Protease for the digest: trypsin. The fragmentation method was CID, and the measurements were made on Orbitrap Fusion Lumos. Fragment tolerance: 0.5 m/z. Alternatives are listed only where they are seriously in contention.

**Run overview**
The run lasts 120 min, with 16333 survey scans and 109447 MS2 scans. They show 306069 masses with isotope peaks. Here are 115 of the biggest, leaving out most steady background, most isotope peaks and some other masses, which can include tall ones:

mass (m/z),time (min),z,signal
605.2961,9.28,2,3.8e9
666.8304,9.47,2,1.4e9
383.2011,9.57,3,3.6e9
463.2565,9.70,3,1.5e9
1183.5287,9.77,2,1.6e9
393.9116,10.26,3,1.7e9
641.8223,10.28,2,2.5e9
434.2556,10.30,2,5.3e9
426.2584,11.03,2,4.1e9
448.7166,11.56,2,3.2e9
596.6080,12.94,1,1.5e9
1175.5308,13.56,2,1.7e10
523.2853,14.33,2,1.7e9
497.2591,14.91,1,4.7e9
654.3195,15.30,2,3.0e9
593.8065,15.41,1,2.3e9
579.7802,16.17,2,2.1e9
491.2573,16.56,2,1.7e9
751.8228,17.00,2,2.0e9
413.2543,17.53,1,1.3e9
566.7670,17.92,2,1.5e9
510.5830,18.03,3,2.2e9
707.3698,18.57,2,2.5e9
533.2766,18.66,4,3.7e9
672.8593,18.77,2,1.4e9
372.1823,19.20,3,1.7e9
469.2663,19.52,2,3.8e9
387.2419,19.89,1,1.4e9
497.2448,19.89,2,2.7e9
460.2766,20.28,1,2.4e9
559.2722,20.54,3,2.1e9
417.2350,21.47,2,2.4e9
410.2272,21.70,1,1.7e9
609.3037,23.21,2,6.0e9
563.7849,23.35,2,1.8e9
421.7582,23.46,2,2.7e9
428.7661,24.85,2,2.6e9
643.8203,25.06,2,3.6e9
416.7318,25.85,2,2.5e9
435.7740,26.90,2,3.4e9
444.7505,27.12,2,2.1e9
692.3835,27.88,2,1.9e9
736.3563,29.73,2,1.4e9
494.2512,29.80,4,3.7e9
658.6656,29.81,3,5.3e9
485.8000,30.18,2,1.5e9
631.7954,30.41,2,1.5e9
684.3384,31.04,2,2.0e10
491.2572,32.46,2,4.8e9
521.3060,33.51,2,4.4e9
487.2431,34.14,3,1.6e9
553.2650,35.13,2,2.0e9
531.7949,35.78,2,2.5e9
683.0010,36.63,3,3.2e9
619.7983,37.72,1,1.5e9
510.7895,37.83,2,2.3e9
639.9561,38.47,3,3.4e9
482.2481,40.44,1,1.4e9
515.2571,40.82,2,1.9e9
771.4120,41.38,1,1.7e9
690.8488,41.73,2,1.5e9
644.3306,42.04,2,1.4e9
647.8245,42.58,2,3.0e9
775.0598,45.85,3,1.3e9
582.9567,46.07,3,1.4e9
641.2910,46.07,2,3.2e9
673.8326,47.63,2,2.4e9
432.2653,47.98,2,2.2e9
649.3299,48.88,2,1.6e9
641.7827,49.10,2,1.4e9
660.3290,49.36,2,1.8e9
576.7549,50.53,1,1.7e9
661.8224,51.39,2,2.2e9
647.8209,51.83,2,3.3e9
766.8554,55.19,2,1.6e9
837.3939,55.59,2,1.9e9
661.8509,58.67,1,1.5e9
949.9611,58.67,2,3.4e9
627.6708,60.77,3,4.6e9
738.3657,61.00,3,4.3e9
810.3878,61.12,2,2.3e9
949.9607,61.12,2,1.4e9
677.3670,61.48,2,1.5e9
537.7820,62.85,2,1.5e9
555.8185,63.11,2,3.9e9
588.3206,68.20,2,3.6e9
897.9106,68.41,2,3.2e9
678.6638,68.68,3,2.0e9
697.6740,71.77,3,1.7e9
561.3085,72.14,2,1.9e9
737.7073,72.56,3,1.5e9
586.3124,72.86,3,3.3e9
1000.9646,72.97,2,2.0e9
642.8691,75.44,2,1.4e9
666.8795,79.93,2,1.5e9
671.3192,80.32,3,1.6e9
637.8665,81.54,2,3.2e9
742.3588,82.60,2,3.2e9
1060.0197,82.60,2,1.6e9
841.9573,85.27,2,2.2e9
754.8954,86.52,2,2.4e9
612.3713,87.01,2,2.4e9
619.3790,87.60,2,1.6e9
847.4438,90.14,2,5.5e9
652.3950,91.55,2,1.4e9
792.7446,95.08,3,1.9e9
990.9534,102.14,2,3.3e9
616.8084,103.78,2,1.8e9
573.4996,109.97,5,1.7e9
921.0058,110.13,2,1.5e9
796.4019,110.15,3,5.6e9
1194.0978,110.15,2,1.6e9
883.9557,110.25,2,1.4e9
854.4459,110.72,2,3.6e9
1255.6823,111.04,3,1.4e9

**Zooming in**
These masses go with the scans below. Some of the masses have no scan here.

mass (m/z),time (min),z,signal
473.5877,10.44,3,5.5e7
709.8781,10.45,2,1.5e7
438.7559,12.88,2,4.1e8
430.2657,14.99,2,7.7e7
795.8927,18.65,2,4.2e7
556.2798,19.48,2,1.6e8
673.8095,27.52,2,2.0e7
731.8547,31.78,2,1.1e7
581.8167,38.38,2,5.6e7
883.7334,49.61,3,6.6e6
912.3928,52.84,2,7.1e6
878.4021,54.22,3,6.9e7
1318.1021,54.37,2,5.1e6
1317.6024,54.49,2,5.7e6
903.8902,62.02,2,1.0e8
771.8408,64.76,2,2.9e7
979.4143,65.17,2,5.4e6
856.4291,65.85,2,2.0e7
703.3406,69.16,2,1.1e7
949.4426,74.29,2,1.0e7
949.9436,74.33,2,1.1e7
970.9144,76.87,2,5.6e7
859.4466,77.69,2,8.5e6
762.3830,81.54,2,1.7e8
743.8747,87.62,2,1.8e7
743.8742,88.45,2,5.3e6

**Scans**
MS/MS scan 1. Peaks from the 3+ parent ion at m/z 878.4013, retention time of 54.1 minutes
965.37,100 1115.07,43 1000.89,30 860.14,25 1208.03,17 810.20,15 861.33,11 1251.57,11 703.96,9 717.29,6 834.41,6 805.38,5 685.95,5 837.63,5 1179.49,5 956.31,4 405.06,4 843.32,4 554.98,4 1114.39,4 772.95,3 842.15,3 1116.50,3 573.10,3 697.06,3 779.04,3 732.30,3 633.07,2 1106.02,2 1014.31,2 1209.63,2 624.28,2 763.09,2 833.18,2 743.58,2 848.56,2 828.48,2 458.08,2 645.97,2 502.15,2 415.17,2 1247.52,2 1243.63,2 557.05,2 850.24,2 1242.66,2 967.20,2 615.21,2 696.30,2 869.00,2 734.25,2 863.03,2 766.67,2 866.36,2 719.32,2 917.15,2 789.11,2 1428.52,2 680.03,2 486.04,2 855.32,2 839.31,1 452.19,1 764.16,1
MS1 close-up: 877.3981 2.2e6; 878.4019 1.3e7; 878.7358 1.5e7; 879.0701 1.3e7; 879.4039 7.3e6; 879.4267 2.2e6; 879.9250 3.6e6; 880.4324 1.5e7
Best candidate: MSGEC[Nethylmaleimide]APNVSVSVSTSHTTISGGGSR
Estimated probability: 0.99
Peak assignments: y13 1247.52; y13^2+ 624.28; y17^2+ 810.20; y18^2+ 860.14; y20^2+ 965.37; y22^2+ 1115.07; y23^2+ 1179.49; y24^2+ 1208.03; y25^2+ 1251.57; b4 405.06; b5 633.07; b6 703.96; b9 1014.31; y5-18 415.17; y6-18 502.15; b19^2+ or y21^2+ 1000.89

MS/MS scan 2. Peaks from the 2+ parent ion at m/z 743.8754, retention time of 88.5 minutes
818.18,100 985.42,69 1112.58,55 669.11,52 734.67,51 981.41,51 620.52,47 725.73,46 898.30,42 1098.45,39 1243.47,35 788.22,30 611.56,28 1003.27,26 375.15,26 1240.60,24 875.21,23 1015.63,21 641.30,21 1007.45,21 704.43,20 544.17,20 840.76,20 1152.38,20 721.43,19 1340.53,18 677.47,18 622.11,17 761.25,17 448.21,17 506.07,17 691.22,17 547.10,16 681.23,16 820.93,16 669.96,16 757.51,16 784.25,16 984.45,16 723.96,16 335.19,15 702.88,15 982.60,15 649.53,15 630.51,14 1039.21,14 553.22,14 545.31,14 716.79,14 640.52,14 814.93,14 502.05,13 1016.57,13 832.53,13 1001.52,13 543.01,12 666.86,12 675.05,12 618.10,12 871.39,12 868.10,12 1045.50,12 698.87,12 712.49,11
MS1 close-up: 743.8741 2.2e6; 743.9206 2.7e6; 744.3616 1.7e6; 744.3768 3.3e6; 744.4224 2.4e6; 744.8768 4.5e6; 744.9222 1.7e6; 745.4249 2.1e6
Best candidate: FVQMYGDVVLGMK
Estimated probability: 0.99
Peak assignments: y3 335.19; y4 448.21; y5 547.10; y7 761.25; y8 818.18; y9 981.41; y10 1112.58; y11 1240.60; y11^2+ 620.52; b3 375.15; b4 506.07; b5 669.11; b9 1039.21; b10 1152.38; b12 1340.53; a5 641.30; precursor-18^2+ 734.67; b5 13C 669.96; y9 13C 982.60

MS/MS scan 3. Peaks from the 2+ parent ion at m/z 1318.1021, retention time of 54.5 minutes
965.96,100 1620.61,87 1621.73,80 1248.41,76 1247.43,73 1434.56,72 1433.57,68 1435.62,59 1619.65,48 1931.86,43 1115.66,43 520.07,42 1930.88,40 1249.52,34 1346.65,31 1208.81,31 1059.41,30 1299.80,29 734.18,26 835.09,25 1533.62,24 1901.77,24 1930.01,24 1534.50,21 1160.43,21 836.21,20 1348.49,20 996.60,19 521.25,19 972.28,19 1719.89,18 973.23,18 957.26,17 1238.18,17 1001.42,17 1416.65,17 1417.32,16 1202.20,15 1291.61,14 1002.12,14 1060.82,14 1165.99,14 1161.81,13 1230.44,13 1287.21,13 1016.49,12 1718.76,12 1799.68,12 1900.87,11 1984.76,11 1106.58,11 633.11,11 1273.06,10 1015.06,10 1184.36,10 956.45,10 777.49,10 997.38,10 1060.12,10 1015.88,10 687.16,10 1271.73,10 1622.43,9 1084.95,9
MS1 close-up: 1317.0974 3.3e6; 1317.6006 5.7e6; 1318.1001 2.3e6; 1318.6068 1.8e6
Best candidate: MSGEC[Nethylmaleimide]APN[Deamidated]VSVSVSTSHTTISGGGSR with an M+1 precursor
Estimated probability: 0.90
Peak assignments: y6 520.07; y8 734.18; y10 972.28; y11 1059.41; y12 1160.43; y13 1247.43; y14 1346.65; y15 1433.57; y17 1619.65; y18 1718.76; y20 1930.88; y20^2+ 965.96; y22^2+ 1115.66; y24^2+ 1208.81; b17 1799.68; y22-18^2+ 1106.58; b11-17 1184.36; b5 or y7 633.11; y21^2+ or b19^2+ 1001.42; y13-17 or b25^2+ 1230.44; b19-17 or y21-17 1984.76; y6 13C 521.25; y15 13C 1434.56; y20 13C 1931.86

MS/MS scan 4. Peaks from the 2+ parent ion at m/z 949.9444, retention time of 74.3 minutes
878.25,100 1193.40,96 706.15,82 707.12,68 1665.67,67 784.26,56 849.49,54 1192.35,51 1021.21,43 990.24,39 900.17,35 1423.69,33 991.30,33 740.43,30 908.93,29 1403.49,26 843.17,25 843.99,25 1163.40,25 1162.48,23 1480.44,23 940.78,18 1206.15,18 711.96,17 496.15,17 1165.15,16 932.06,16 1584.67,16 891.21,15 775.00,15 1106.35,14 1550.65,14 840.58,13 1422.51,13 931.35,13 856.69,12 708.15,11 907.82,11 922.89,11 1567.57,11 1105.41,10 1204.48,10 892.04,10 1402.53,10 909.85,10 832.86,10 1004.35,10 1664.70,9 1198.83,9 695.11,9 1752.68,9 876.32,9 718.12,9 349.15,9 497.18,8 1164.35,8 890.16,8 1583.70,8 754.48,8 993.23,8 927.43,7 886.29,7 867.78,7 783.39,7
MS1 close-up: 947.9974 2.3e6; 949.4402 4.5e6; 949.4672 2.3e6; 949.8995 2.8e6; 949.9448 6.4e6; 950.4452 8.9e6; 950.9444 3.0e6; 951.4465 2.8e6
Best candidate: VTMSGPYGDFHPIFDSK with an M+1 precursor
Estimated probability: 0.99
Peak assignments: y3 349.15; y4 496.15; y6 706.15; y7 843.17; y8 990.24; y9 1105.41; y10 1162.48; y12 1422.51; y12^2+ 711.96; y13^2+ 740.43; y14^2+ 784.26; y15^2+ 849.49; y16^2+ 900.17; b11 1192.35; b13 1402.53; b15 1664.70; b15^2+ 832.86; b16^2+ 876.32; b7-18 718.12; b9-18 890.16

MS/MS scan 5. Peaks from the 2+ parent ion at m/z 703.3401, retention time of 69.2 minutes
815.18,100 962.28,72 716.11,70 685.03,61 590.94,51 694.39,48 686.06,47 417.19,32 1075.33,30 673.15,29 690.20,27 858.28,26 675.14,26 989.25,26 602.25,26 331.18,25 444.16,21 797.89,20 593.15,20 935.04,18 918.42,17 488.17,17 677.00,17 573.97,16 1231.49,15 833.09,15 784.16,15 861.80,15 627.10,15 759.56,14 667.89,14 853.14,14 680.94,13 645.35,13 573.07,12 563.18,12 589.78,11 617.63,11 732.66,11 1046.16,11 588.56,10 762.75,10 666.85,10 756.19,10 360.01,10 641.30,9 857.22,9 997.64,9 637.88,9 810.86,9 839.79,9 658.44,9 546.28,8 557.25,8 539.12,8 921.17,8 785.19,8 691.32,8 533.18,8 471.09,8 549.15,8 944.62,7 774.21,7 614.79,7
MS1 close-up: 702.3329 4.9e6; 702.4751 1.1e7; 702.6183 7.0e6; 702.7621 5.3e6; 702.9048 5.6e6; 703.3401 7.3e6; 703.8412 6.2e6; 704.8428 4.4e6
Best candidate: MAQLFVC[Nethylmaleimide]AGANR
Estimated probability: 0.99
Peak assignments: y3 360.01; y4 417.19; y5 488.17; y6 716.11; y7 815.18; y8 962.28; y9 1075.33; y10^2+ 602.25; y11^2+ 637.88; b3 331.18; b4 444.16; b5 590.94; b6 690.20; b7 918.42; b8 989.25; b9 1046.16; b11 1231.49; y5-17 471.09; b5-18 573.07; b5-17 573.97; b6-17 673.15; a5 563.18; precursor-18^2+ 694.39; b6 13C 691.32

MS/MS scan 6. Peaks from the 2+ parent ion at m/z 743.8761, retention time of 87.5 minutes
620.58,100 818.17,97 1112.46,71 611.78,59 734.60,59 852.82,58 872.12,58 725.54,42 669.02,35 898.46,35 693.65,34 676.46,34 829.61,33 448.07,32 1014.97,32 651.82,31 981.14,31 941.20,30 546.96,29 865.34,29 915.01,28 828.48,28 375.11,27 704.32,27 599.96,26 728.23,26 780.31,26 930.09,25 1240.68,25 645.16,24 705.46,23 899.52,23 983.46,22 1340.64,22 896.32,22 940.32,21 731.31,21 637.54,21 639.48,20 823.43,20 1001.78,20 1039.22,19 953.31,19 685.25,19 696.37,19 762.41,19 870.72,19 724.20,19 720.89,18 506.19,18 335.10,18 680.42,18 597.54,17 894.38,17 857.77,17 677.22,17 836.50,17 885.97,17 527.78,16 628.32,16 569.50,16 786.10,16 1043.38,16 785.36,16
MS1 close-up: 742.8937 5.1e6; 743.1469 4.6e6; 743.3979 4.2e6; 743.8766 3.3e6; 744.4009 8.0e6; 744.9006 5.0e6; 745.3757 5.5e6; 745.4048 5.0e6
Same precursor as scan 2. Shared peaks include that scan's b9, y3, y4, y5, y8, y9, y10 and y11^2+.
Best candidate: FVQMYGDVVLGMK
Estimated probability: 0.99
Peak assignments: y3 335.10; y4 448.07; y5 546.96; y8 818.17; y9 981.14; y10 1112.46; y11^2+ 620.58; b3 375.11; b4 506.19; b5 669.02; b8 940.32; b9 1039.22; precursor-18^2+ 734.60

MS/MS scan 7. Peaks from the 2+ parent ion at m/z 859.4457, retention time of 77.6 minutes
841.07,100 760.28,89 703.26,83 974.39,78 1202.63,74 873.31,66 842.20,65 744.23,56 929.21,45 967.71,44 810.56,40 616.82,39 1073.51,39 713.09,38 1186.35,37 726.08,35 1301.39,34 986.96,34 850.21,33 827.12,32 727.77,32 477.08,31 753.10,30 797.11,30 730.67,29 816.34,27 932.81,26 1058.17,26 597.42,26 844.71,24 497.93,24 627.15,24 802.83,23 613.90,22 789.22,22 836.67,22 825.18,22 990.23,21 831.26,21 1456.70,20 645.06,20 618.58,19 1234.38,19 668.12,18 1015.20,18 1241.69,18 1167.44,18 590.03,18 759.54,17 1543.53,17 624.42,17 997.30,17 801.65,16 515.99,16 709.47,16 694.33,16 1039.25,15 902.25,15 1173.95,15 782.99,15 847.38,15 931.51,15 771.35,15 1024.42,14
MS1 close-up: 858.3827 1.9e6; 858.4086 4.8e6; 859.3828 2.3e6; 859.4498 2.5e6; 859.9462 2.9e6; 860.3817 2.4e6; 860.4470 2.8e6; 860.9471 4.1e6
Best candidate: EADTVEVTGILINSEK
Estimated probability: 0.99
Peak assignments: y4 477.08; y5 590.03; y6 703.26; y7 816.34; y8 873.31; y9 974.39; y10 1073.51; y11 1202.63; y14^2+ 759.54; b5 515.99; b6 645.06; b7 744.23; b9 902.25; b6-18 627.15; b10-18 997.30; precursor-18^2+ 850.21

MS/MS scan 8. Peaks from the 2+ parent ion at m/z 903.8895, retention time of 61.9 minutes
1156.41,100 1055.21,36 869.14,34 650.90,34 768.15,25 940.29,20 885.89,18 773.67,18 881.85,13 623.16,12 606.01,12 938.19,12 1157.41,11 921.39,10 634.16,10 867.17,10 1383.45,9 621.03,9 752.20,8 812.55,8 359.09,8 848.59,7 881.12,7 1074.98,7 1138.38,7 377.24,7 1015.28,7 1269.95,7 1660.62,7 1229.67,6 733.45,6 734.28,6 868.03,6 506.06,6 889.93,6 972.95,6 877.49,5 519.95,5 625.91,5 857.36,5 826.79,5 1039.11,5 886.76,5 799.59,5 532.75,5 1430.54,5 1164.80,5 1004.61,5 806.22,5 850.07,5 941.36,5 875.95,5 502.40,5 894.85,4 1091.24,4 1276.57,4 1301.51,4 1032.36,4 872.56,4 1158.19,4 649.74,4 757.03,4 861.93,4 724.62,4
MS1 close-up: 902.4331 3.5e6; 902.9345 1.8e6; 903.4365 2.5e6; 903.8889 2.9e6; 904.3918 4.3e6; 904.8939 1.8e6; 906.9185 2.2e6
Best candidate: MEYNITDATFDEETK
Estimated probability: 0.99
Peak assignments: y4 506.06; y5 621.03; y6 768.15; y7 869.14; y8 940.29; y9 1055.21; y10 1156.41; y12 1383.45; y13^2+ 773.67; b6 752.20; b7 867.17; b8 938.19; b12 1430.54; b14 1660.62; y3-18 359.09; y10-18 1138.38; b4-18 519.95; b5-17 634.16; b7-17 850.07; a5 623.16; precursor-18^2+ 894.85; b7 13C 868.03; y8 13C 941.36; y10 13C 1157.41

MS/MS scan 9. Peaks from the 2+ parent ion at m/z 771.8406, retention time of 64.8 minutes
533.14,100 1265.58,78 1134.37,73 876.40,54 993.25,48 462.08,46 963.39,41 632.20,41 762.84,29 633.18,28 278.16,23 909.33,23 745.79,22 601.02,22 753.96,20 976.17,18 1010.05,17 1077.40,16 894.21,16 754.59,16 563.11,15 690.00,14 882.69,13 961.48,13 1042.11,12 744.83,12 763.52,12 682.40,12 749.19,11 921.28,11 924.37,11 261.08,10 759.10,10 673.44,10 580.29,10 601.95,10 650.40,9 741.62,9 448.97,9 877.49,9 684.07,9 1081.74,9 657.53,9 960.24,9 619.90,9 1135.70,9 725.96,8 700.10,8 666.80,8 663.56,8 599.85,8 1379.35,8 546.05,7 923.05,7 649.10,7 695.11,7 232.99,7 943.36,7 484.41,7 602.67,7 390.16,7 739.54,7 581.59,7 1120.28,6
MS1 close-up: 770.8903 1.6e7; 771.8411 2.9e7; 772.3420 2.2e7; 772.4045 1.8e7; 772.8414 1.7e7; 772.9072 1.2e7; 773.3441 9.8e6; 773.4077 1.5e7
Best candidate: YNMGNSLMVAC[Nethylmaleimide]SK
Estimated probability: 0.99
Peak assignments: y3 462.08; y4 533.14; y5 632.20; y7 876.40; y8 963.39; y9 1077.40; y10 1134.37; y11 1265.58; b2 278.16; b2-17 261.08; b4-17 448.97; b5-17 563.11; b6-18 649.10; b8-17 894.21; b9-17 993.25; precursor-18^2+ 762.84; y7 13C 877.49

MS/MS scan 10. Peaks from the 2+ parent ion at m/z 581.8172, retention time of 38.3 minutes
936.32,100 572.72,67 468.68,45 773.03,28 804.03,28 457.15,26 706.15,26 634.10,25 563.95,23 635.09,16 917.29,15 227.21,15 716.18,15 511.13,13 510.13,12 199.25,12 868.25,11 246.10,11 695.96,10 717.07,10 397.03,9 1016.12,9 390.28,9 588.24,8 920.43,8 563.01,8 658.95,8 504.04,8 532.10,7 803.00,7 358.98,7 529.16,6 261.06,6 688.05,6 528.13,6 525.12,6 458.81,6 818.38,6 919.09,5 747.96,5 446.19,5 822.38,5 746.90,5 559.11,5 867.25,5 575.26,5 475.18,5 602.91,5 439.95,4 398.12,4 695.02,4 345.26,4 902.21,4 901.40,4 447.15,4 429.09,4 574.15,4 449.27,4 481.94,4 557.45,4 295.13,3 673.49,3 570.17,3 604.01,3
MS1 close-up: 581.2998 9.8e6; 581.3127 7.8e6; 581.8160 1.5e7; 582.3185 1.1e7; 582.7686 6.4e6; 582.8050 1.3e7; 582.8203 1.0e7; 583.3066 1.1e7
Best candidate: LIYGGAMPVNK
Estimated probability: 0.99
Peak assignments: y2 261.06; y4 457.15; y5 588.24; y7 716.18; y8 773.03; y9 936.32; y9^2+ 468.68; b2 227.21; b3 390.28; b5 504.04; b6 575.26; b7 706.15; b9 902.21; b4-18 429.09; a2 199.25; precursor-18^2+ 572.72

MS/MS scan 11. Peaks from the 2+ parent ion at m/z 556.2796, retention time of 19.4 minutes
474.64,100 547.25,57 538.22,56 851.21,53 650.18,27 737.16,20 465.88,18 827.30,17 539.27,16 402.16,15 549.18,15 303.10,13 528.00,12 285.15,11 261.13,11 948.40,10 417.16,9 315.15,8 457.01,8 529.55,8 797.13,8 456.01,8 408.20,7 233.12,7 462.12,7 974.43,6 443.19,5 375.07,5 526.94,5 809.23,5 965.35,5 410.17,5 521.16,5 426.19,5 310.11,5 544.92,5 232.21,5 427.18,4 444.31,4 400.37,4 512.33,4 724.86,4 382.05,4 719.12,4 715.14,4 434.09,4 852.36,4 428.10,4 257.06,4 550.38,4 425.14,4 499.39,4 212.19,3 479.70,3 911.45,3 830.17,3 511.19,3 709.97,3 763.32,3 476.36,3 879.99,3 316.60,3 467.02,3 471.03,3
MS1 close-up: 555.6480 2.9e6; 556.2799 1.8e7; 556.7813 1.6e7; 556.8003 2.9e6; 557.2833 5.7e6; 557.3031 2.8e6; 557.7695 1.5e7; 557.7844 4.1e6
Best candidate: YPNSTFVAGR
Estimated probability: 0.99
Peak assignments: y3 303.10; y4 402.16; y5 549.18; y6 650.18; y8 851.21; y9 948.40; y9^2+ 474.64; b2 261.13; b3 375.07; b4 462.12; b7 809.23; y3-18 285.15; y8-18^2+ 417.16; y9-18^2+ 465.88; a2 233.12; a4 434.09; precursor-18^2+ 547.25; y5 13C 550.38

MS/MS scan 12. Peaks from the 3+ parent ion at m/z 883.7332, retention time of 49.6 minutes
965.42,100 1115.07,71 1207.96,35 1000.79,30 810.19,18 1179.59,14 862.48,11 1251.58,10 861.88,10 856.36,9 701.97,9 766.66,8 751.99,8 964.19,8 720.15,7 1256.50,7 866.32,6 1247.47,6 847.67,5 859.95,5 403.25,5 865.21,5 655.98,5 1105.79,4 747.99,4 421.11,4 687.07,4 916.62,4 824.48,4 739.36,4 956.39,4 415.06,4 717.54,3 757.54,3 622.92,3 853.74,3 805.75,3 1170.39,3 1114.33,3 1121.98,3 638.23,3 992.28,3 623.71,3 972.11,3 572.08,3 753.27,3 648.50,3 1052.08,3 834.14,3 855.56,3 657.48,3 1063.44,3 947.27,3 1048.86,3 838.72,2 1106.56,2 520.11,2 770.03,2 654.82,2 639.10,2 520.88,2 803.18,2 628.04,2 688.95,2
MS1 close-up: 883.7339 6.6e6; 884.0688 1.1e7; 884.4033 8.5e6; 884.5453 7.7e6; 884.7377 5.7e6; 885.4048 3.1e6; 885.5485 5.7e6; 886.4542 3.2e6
Compared with scan 1, the neutral mass is about 16.00 Da heavier. Recurring here: scan 1's y13, y17^2+, y18^2+, y20^2+, y22^2+, y23^2+, y24^2+ and y25^2+. Shifted by that mass: that scan's b4 to 421.11, b6 to 720.15.
Best candidate: M[Oxidation]SGEC[Nethylmaleimide]APNVSVSVSTSHTTISGGGSR
Estimated probability: 0.99
Peak assignments: y6 520.11; y13 1247.47; y16^2+ 766.66; y17^2+ 810.19; y18^2+ 859.95; y20^2+ 965.42; y22^2+ 1115.07; y23^2+ 1179.59; y24^2+ 1207.96; y25^2+ 1251.58; b4 421.11; b6 720.15; b13^2+ 701.97; y21^2+ or b19-17^2+ 1000.79

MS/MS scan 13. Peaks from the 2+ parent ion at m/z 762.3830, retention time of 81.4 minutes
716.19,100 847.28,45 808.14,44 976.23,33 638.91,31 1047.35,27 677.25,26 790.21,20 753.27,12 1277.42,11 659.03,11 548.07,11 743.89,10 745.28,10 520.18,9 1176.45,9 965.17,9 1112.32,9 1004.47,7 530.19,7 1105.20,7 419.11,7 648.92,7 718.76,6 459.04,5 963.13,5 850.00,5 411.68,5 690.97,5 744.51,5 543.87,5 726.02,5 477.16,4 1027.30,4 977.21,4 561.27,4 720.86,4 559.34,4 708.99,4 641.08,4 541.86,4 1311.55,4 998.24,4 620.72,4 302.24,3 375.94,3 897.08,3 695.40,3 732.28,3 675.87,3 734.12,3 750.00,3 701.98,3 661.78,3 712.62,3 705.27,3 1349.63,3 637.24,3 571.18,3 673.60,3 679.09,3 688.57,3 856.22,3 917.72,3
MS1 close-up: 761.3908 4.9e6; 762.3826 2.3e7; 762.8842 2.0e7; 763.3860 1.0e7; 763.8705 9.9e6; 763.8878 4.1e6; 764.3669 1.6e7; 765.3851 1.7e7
Best candidate: FVTEAEMPVTMIR
Estimated probability: 0.99
Peak assignments: y3 419.11; y4 520.18; y6 716.19; y7 847.28; y8 976.23; y9 1047.35; y10 1176.45; y11 1277.42; y11^2+ 638.91; b4 477.16; b5 548.07; b6 677.25; b7 808.14; b12 1349.63; b4-18 459.04; b5-18 530.19; b6-18 659.03; b7-18 790.21; precursor-18^2+ 753.27; y8 13C 977.21

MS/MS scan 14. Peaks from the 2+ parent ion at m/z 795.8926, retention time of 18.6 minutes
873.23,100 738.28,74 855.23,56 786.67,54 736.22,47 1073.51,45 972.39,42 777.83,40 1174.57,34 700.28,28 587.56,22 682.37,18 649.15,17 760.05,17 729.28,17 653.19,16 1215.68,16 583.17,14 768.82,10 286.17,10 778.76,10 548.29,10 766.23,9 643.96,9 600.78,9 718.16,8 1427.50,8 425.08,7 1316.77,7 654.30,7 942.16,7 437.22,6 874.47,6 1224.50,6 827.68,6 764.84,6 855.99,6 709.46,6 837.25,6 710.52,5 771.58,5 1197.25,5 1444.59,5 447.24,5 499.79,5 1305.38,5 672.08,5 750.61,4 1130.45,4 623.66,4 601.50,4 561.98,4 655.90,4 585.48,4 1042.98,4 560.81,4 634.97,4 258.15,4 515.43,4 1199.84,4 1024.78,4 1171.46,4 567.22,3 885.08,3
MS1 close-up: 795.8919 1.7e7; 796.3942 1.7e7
Best candidate: DGLMTTVHSTTATQK
Estimated probability: 0.99
Peak assignments: y4 447.24; y5 548.29; y6 649.15; y7 736.22; y8 873.23; y8^2+ 437.22; y9 972.39; y10 1073.51; y11 1174.57; y11^2+ 587.56; y12^2+ 653.19; y14^2+ 738.28; b3 286.17; b7 718.16; b8 855.23; b9 942.16; b12 1215.68; b14 1444.59; y14-18^2+ 729.28; b7-18 700.28; b8-18 837.25; b14-17 1427.50; precursor-18^2+ 786.67

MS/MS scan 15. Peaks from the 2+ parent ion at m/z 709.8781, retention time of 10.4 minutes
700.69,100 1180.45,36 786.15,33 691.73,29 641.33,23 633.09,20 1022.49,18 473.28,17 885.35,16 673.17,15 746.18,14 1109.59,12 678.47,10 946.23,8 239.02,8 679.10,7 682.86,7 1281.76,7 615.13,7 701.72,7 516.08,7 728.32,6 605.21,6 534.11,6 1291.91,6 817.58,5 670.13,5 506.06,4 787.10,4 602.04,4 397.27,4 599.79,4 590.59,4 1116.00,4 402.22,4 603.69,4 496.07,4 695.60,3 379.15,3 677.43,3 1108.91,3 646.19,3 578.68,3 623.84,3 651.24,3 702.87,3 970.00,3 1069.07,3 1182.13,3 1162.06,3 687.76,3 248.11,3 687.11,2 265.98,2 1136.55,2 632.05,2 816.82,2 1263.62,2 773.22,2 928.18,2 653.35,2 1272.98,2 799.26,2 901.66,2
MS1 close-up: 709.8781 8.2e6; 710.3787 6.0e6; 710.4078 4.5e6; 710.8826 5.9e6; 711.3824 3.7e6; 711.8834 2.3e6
Best candidate: HTASHVLAEAVQR
Estimated probability: 0.99
Peak assignments: y3 402.22; y4 473.28; y5 602.04; y6 673.17; y7 786.15; y8 885.35; y9 1022.49; y10 1109.59; y11 1180.45; y12^2+ 641.33; b2 239.02; b5 534.11; b6 633.09; b7 746.18; b9 946.23; y12-18 1263.62; b4-18 379.15; b5-18 516.08; b6-18 615.13; b7-18 728.32; b8-18 799.26; b9-18 928.18; a5 506.06; a6 605.21; precursor-18^2+ 700.69; y7 13C 787.10

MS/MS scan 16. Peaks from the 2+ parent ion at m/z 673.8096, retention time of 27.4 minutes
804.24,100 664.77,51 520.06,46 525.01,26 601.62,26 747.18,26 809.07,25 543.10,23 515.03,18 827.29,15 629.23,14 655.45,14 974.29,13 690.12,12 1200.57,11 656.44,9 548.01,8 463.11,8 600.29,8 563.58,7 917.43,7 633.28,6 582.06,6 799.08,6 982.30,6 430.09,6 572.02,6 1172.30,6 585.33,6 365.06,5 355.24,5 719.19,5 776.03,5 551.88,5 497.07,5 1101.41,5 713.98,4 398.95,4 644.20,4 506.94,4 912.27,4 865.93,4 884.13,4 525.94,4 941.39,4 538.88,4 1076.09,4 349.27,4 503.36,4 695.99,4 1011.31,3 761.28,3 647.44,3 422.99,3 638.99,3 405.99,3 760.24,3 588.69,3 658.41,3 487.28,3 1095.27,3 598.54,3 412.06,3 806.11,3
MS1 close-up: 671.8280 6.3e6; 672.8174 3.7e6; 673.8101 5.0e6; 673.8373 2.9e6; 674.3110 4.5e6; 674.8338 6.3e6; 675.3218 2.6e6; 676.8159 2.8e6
Best candidate: GSC[Nethylmaleimide]GIGGGIGGGSSR
Estimated probability: 0.99
Peak assignments: y3 349.27; y4 405.99; y5 463.11; y6 520.06; y7 633.28; y8 690.12; y9 747.18; y10 804.24; y11 917.43; y12 974.29; y13^2+ 601.62; b4 430.09; b5 543.10; b6 600.29; b9 827.29; b11 941.39; b14 1172.30; b4-18 412.06; b5-18 525.01; b6-18 582.06; b9-18 809.07; a5 515.03; a7 629.23; precursor-18^2+ 664.77; b5-18 13C 525.94

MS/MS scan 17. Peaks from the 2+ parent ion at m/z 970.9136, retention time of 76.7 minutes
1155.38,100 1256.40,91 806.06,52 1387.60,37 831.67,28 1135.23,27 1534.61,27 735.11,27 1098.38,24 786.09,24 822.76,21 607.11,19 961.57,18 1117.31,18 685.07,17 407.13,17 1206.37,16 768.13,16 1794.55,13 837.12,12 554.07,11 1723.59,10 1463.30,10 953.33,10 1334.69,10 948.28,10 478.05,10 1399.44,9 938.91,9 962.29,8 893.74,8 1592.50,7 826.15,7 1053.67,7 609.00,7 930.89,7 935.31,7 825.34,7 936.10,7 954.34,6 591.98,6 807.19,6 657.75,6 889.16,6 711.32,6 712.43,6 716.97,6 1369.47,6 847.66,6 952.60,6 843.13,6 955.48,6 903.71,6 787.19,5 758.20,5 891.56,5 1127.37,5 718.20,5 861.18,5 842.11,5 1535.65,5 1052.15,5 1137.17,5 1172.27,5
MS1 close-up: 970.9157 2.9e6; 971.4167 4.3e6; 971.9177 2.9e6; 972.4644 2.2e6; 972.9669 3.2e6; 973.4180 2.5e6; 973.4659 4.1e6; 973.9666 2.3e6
Best candidate: FMQFMTGEYAQEEMAK
Estimated probability: 0.99
Peak assignments: y4 478.05; y5 607.11; y6 735.11; y7 806.06; y9 1098.38; y10 1155.38; y11 1256.40; y12 1387.60; y13 1534.61; y14^2+ 831.67; b3 407.13; b4 554.07; b5 685.07; b6 786.09; b7 843.13; b9 1135.23; b10 1206.37; b12 1463.30; b13 1592.50; b14 1723.59; b15 1794.55; y12-18 1369.47; y14-18^2+ 822.76; b6-18 768.13; b7-18 825.34; b7-17 826.15; b9-18 1117.31; a6 758.20; precursor-18^2+ 961.57; b6 13C 787.19; y7 13C 807.19; y13 13C 1535.65

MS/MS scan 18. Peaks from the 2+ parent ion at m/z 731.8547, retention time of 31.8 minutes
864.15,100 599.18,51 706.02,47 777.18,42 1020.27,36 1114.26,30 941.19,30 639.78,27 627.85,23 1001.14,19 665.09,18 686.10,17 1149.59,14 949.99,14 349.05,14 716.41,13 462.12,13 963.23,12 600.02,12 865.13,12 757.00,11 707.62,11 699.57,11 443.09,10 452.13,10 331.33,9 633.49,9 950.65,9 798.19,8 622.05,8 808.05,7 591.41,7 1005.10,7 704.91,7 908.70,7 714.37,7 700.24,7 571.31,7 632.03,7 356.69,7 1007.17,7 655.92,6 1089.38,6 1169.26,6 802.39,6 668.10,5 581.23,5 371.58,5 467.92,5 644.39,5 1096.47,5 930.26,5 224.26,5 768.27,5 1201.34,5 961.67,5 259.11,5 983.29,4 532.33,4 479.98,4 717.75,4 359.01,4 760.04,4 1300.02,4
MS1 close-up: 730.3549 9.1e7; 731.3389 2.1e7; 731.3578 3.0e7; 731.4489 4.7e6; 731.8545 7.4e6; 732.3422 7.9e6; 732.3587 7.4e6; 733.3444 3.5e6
Best candidate: ALEEGVSADEISSR
Estimated probability: 0.99
Peak assignments: y3 349.05; y4 462.12; y6 706.02; y7 777.18; y8 864.15; y9 963.23; y10 1020.27; y11 1149.59; y12^2+ 639.78; b4 443.09; b6 599.18; b7 686.10; b8 757.00; b10 1001.14; b11 1114.26; b12 1201.34; y7-17 760.04; b6-18 581.23; b7-18 668.10; b10-18 983.29; b11-18 1096.47; b6 13C 600.02; y8 13C 865.13

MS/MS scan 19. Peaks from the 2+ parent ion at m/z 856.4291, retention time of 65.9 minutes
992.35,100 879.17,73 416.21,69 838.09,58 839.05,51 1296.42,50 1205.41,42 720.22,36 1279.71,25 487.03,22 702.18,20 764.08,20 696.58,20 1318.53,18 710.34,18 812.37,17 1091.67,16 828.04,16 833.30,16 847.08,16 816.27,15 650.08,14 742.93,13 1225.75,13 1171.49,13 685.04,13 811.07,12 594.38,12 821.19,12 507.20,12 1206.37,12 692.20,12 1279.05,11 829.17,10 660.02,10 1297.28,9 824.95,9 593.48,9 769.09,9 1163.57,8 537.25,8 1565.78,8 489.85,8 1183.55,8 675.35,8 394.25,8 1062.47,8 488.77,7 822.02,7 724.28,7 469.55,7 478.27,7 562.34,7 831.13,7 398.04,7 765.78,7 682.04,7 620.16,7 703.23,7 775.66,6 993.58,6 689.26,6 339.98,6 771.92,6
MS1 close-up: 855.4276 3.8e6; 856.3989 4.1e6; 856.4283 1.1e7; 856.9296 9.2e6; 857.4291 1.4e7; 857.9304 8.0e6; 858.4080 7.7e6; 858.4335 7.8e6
Best candidate: YTEINVIDNYAPTAK
Estimated probability: 0.99
Peak assignments: y4 416.21; y5 487.03; y6 650.08; y7 764.08; y8 879.17; y9 992.35; y11 1205.41; y12 1318.53; y12^2+ 660.02; y13^2+ 724.28; b3 394.25; b4 507.20; b6 720.22; b7 833.30; b9 1062.47; b11 1296.42; b14 1565.78; y4-18 398.04; y10-18^2+ 537.25; y11-18^2+ 594.38; y14-18^2+ 765.78; b6-18 702.18; b7-17 816.27; a6 692.20; precursor-18^2+ 847.08; y11 13C 1206.37; b11 13C 1297.28

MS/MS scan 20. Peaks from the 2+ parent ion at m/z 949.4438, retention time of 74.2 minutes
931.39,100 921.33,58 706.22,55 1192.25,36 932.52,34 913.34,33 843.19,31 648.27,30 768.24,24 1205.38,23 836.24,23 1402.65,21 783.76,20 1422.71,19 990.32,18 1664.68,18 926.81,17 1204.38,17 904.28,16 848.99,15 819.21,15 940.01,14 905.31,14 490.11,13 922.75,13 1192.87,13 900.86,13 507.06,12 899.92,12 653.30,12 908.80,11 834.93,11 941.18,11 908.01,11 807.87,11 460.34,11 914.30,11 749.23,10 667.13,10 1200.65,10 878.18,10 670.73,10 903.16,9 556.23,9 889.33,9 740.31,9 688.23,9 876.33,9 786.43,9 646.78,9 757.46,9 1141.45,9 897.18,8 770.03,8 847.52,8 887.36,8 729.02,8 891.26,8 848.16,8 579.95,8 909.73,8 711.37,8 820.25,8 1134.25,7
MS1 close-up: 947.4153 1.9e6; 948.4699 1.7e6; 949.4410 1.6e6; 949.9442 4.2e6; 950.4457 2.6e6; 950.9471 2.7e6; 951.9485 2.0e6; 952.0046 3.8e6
Best candidate: VTMSGPYGDFHPIFDSK
Estimated probability: 0.99
Peak assignments: y6 706.22; y7 843.19; y8 990.32; y12 1422.71; y13^2+ 740.31; y14^2+ 783.76; y16^2+ 899.92; b11 1192.25; b13 1402.65; b15 1664.68; y6-18 688.23

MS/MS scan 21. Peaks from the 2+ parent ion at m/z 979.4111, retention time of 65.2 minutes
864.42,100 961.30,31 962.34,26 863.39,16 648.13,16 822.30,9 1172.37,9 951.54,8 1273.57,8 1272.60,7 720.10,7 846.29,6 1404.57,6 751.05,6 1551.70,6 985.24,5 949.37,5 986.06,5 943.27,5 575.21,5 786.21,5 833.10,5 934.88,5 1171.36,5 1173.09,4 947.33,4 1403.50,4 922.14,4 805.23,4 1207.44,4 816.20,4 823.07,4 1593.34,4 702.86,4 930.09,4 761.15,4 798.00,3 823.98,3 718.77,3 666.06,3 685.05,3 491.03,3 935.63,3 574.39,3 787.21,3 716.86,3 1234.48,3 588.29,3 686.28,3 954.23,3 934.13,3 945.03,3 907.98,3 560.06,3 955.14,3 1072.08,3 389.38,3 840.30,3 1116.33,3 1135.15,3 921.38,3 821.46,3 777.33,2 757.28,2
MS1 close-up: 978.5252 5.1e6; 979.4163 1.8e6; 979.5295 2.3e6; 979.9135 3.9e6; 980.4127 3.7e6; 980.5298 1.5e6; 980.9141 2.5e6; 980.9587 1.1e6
Best candidate: FMQFMTGEYAQEEM[Oxidation]AK with an M+1 precursor
Estimated probability: 0.70
Competing matches: none of these (0.30)
Peak assignments: y6 751.05; y7 822.30; y8 985.24; y10 1171.36; y12 1403.50; b5 685.05; b6 786.21; y7-17 805.23; b8-18 954.23; b6 13C 787.21

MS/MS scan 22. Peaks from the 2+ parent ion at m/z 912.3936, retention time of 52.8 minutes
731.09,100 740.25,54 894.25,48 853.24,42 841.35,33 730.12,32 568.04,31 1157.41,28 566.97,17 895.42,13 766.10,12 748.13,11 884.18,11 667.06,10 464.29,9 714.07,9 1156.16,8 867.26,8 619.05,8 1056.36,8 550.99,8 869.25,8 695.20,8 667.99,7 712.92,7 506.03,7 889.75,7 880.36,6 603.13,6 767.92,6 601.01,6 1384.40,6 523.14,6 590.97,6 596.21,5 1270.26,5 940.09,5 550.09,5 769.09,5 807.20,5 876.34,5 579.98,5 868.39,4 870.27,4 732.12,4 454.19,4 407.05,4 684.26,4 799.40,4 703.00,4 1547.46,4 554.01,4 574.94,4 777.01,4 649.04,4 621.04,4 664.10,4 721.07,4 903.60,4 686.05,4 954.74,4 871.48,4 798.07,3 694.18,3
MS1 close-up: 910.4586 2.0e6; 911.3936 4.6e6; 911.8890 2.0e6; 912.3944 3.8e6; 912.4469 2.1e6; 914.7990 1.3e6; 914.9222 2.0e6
Best candidate: not identified

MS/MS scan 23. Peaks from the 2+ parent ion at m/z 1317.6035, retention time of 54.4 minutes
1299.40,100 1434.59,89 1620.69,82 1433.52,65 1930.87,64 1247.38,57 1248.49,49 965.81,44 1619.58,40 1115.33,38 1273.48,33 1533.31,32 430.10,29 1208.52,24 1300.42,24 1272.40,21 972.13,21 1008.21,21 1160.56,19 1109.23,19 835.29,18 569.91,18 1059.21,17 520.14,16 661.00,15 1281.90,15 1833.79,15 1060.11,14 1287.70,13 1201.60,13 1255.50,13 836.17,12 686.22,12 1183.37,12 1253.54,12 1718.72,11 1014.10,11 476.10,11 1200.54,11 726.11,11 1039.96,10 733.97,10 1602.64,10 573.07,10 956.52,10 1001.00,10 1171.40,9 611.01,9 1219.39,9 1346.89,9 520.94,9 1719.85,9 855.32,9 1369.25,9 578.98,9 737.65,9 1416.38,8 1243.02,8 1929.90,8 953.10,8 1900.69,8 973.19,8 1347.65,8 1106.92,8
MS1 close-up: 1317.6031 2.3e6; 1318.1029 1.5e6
Best candidate: MSGEC[Nethylmaleimide]APNVSVSVSTSHTTISGGGSR with an M+1 precursor
Estimated probability: 0.95
Peak assignments: y6 520.14; y8 733.97; y9 835.29; y10 972.13; y11 1059.21; y12 1160.56; y13 1247.38; y15 1433.52; y17 1619.58; y18 1718.72; y20 1929.90; y20^2+ 965.81; y22^2+ 1115.33; b9 1014.10; b11 1200.54; y17-17 1602.64; y20-18^2+ 956.52; b6-18 686.22; b11-17 1183.37; b13-17 1369.25; y21^2+ or b19^2+ 1001.00; y9 13C 836.17; y10 13C 973.19; y11 13C 1060.11; y13 13C 1248.49; y18 13C 1719.85

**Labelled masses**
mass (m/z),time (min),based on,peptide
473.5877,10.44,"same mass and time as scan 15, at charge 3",HTASHVLAEAVQR
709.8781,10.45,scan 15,HTASHVLAEAVQR
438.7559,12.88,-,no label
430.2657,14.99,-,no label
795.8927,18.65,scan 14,DGLMTTVHSTTATQK
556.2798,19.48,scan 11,YPNSTFVAGR
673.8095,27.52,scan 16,GSC[Nethylmaleimide]GIGGGIGGGSSR
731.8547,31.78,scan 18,ALEEGVSADEISSR
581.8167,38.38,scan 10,LIYGGAMPVNK
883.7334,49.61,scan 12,M[Oxidation]SGEC[Nethylmaleimide]APNVSVSVSTSHTTISGGGSR
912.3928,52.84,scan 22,no label
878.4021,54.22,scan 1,MSGEC[Nethylmaleimide]APNVSVSVSTSHTTISGGGSR
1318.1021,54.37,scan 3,MSGEC[Nethylmaleimide]APN[Deamidated]VSVSVSTSHTTISGGGSR with an M+1 precursor
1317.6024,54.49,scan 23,MSGEC[Nethylmaleimide]APNVSVSVSTSHTTISGGGSR with an M+1 precursor
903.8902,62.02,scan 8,MEYNITDATFDEETK
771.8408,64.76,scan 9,YNMGNSLMVAC[Nethylmaleimide]SK
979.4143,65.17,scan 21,FMQFMTGEYAQEEM[Oxidation]AK with an M+1 precursor (uncertain)
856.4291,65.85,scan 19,YTEINVIDNYAPTAK
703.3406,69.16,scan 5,MAQLFVC[Nethylmaleimide]AGANR
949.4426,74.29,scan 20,VTMSGPYGDFHPIFDSK
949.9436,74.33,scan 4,VTMSGPYGDFHPIFDSK with an M+1 precursor
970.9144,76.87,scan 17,FMQFMTGEYAQEEMAK
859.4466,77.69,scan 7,EADTVEVTGILINSEK
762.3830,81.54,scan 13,FVTEAEMPVTMIR
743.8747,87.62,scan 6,FVQMYGDVVLGMK
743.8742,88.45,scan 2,FVQMYGDVVLGMK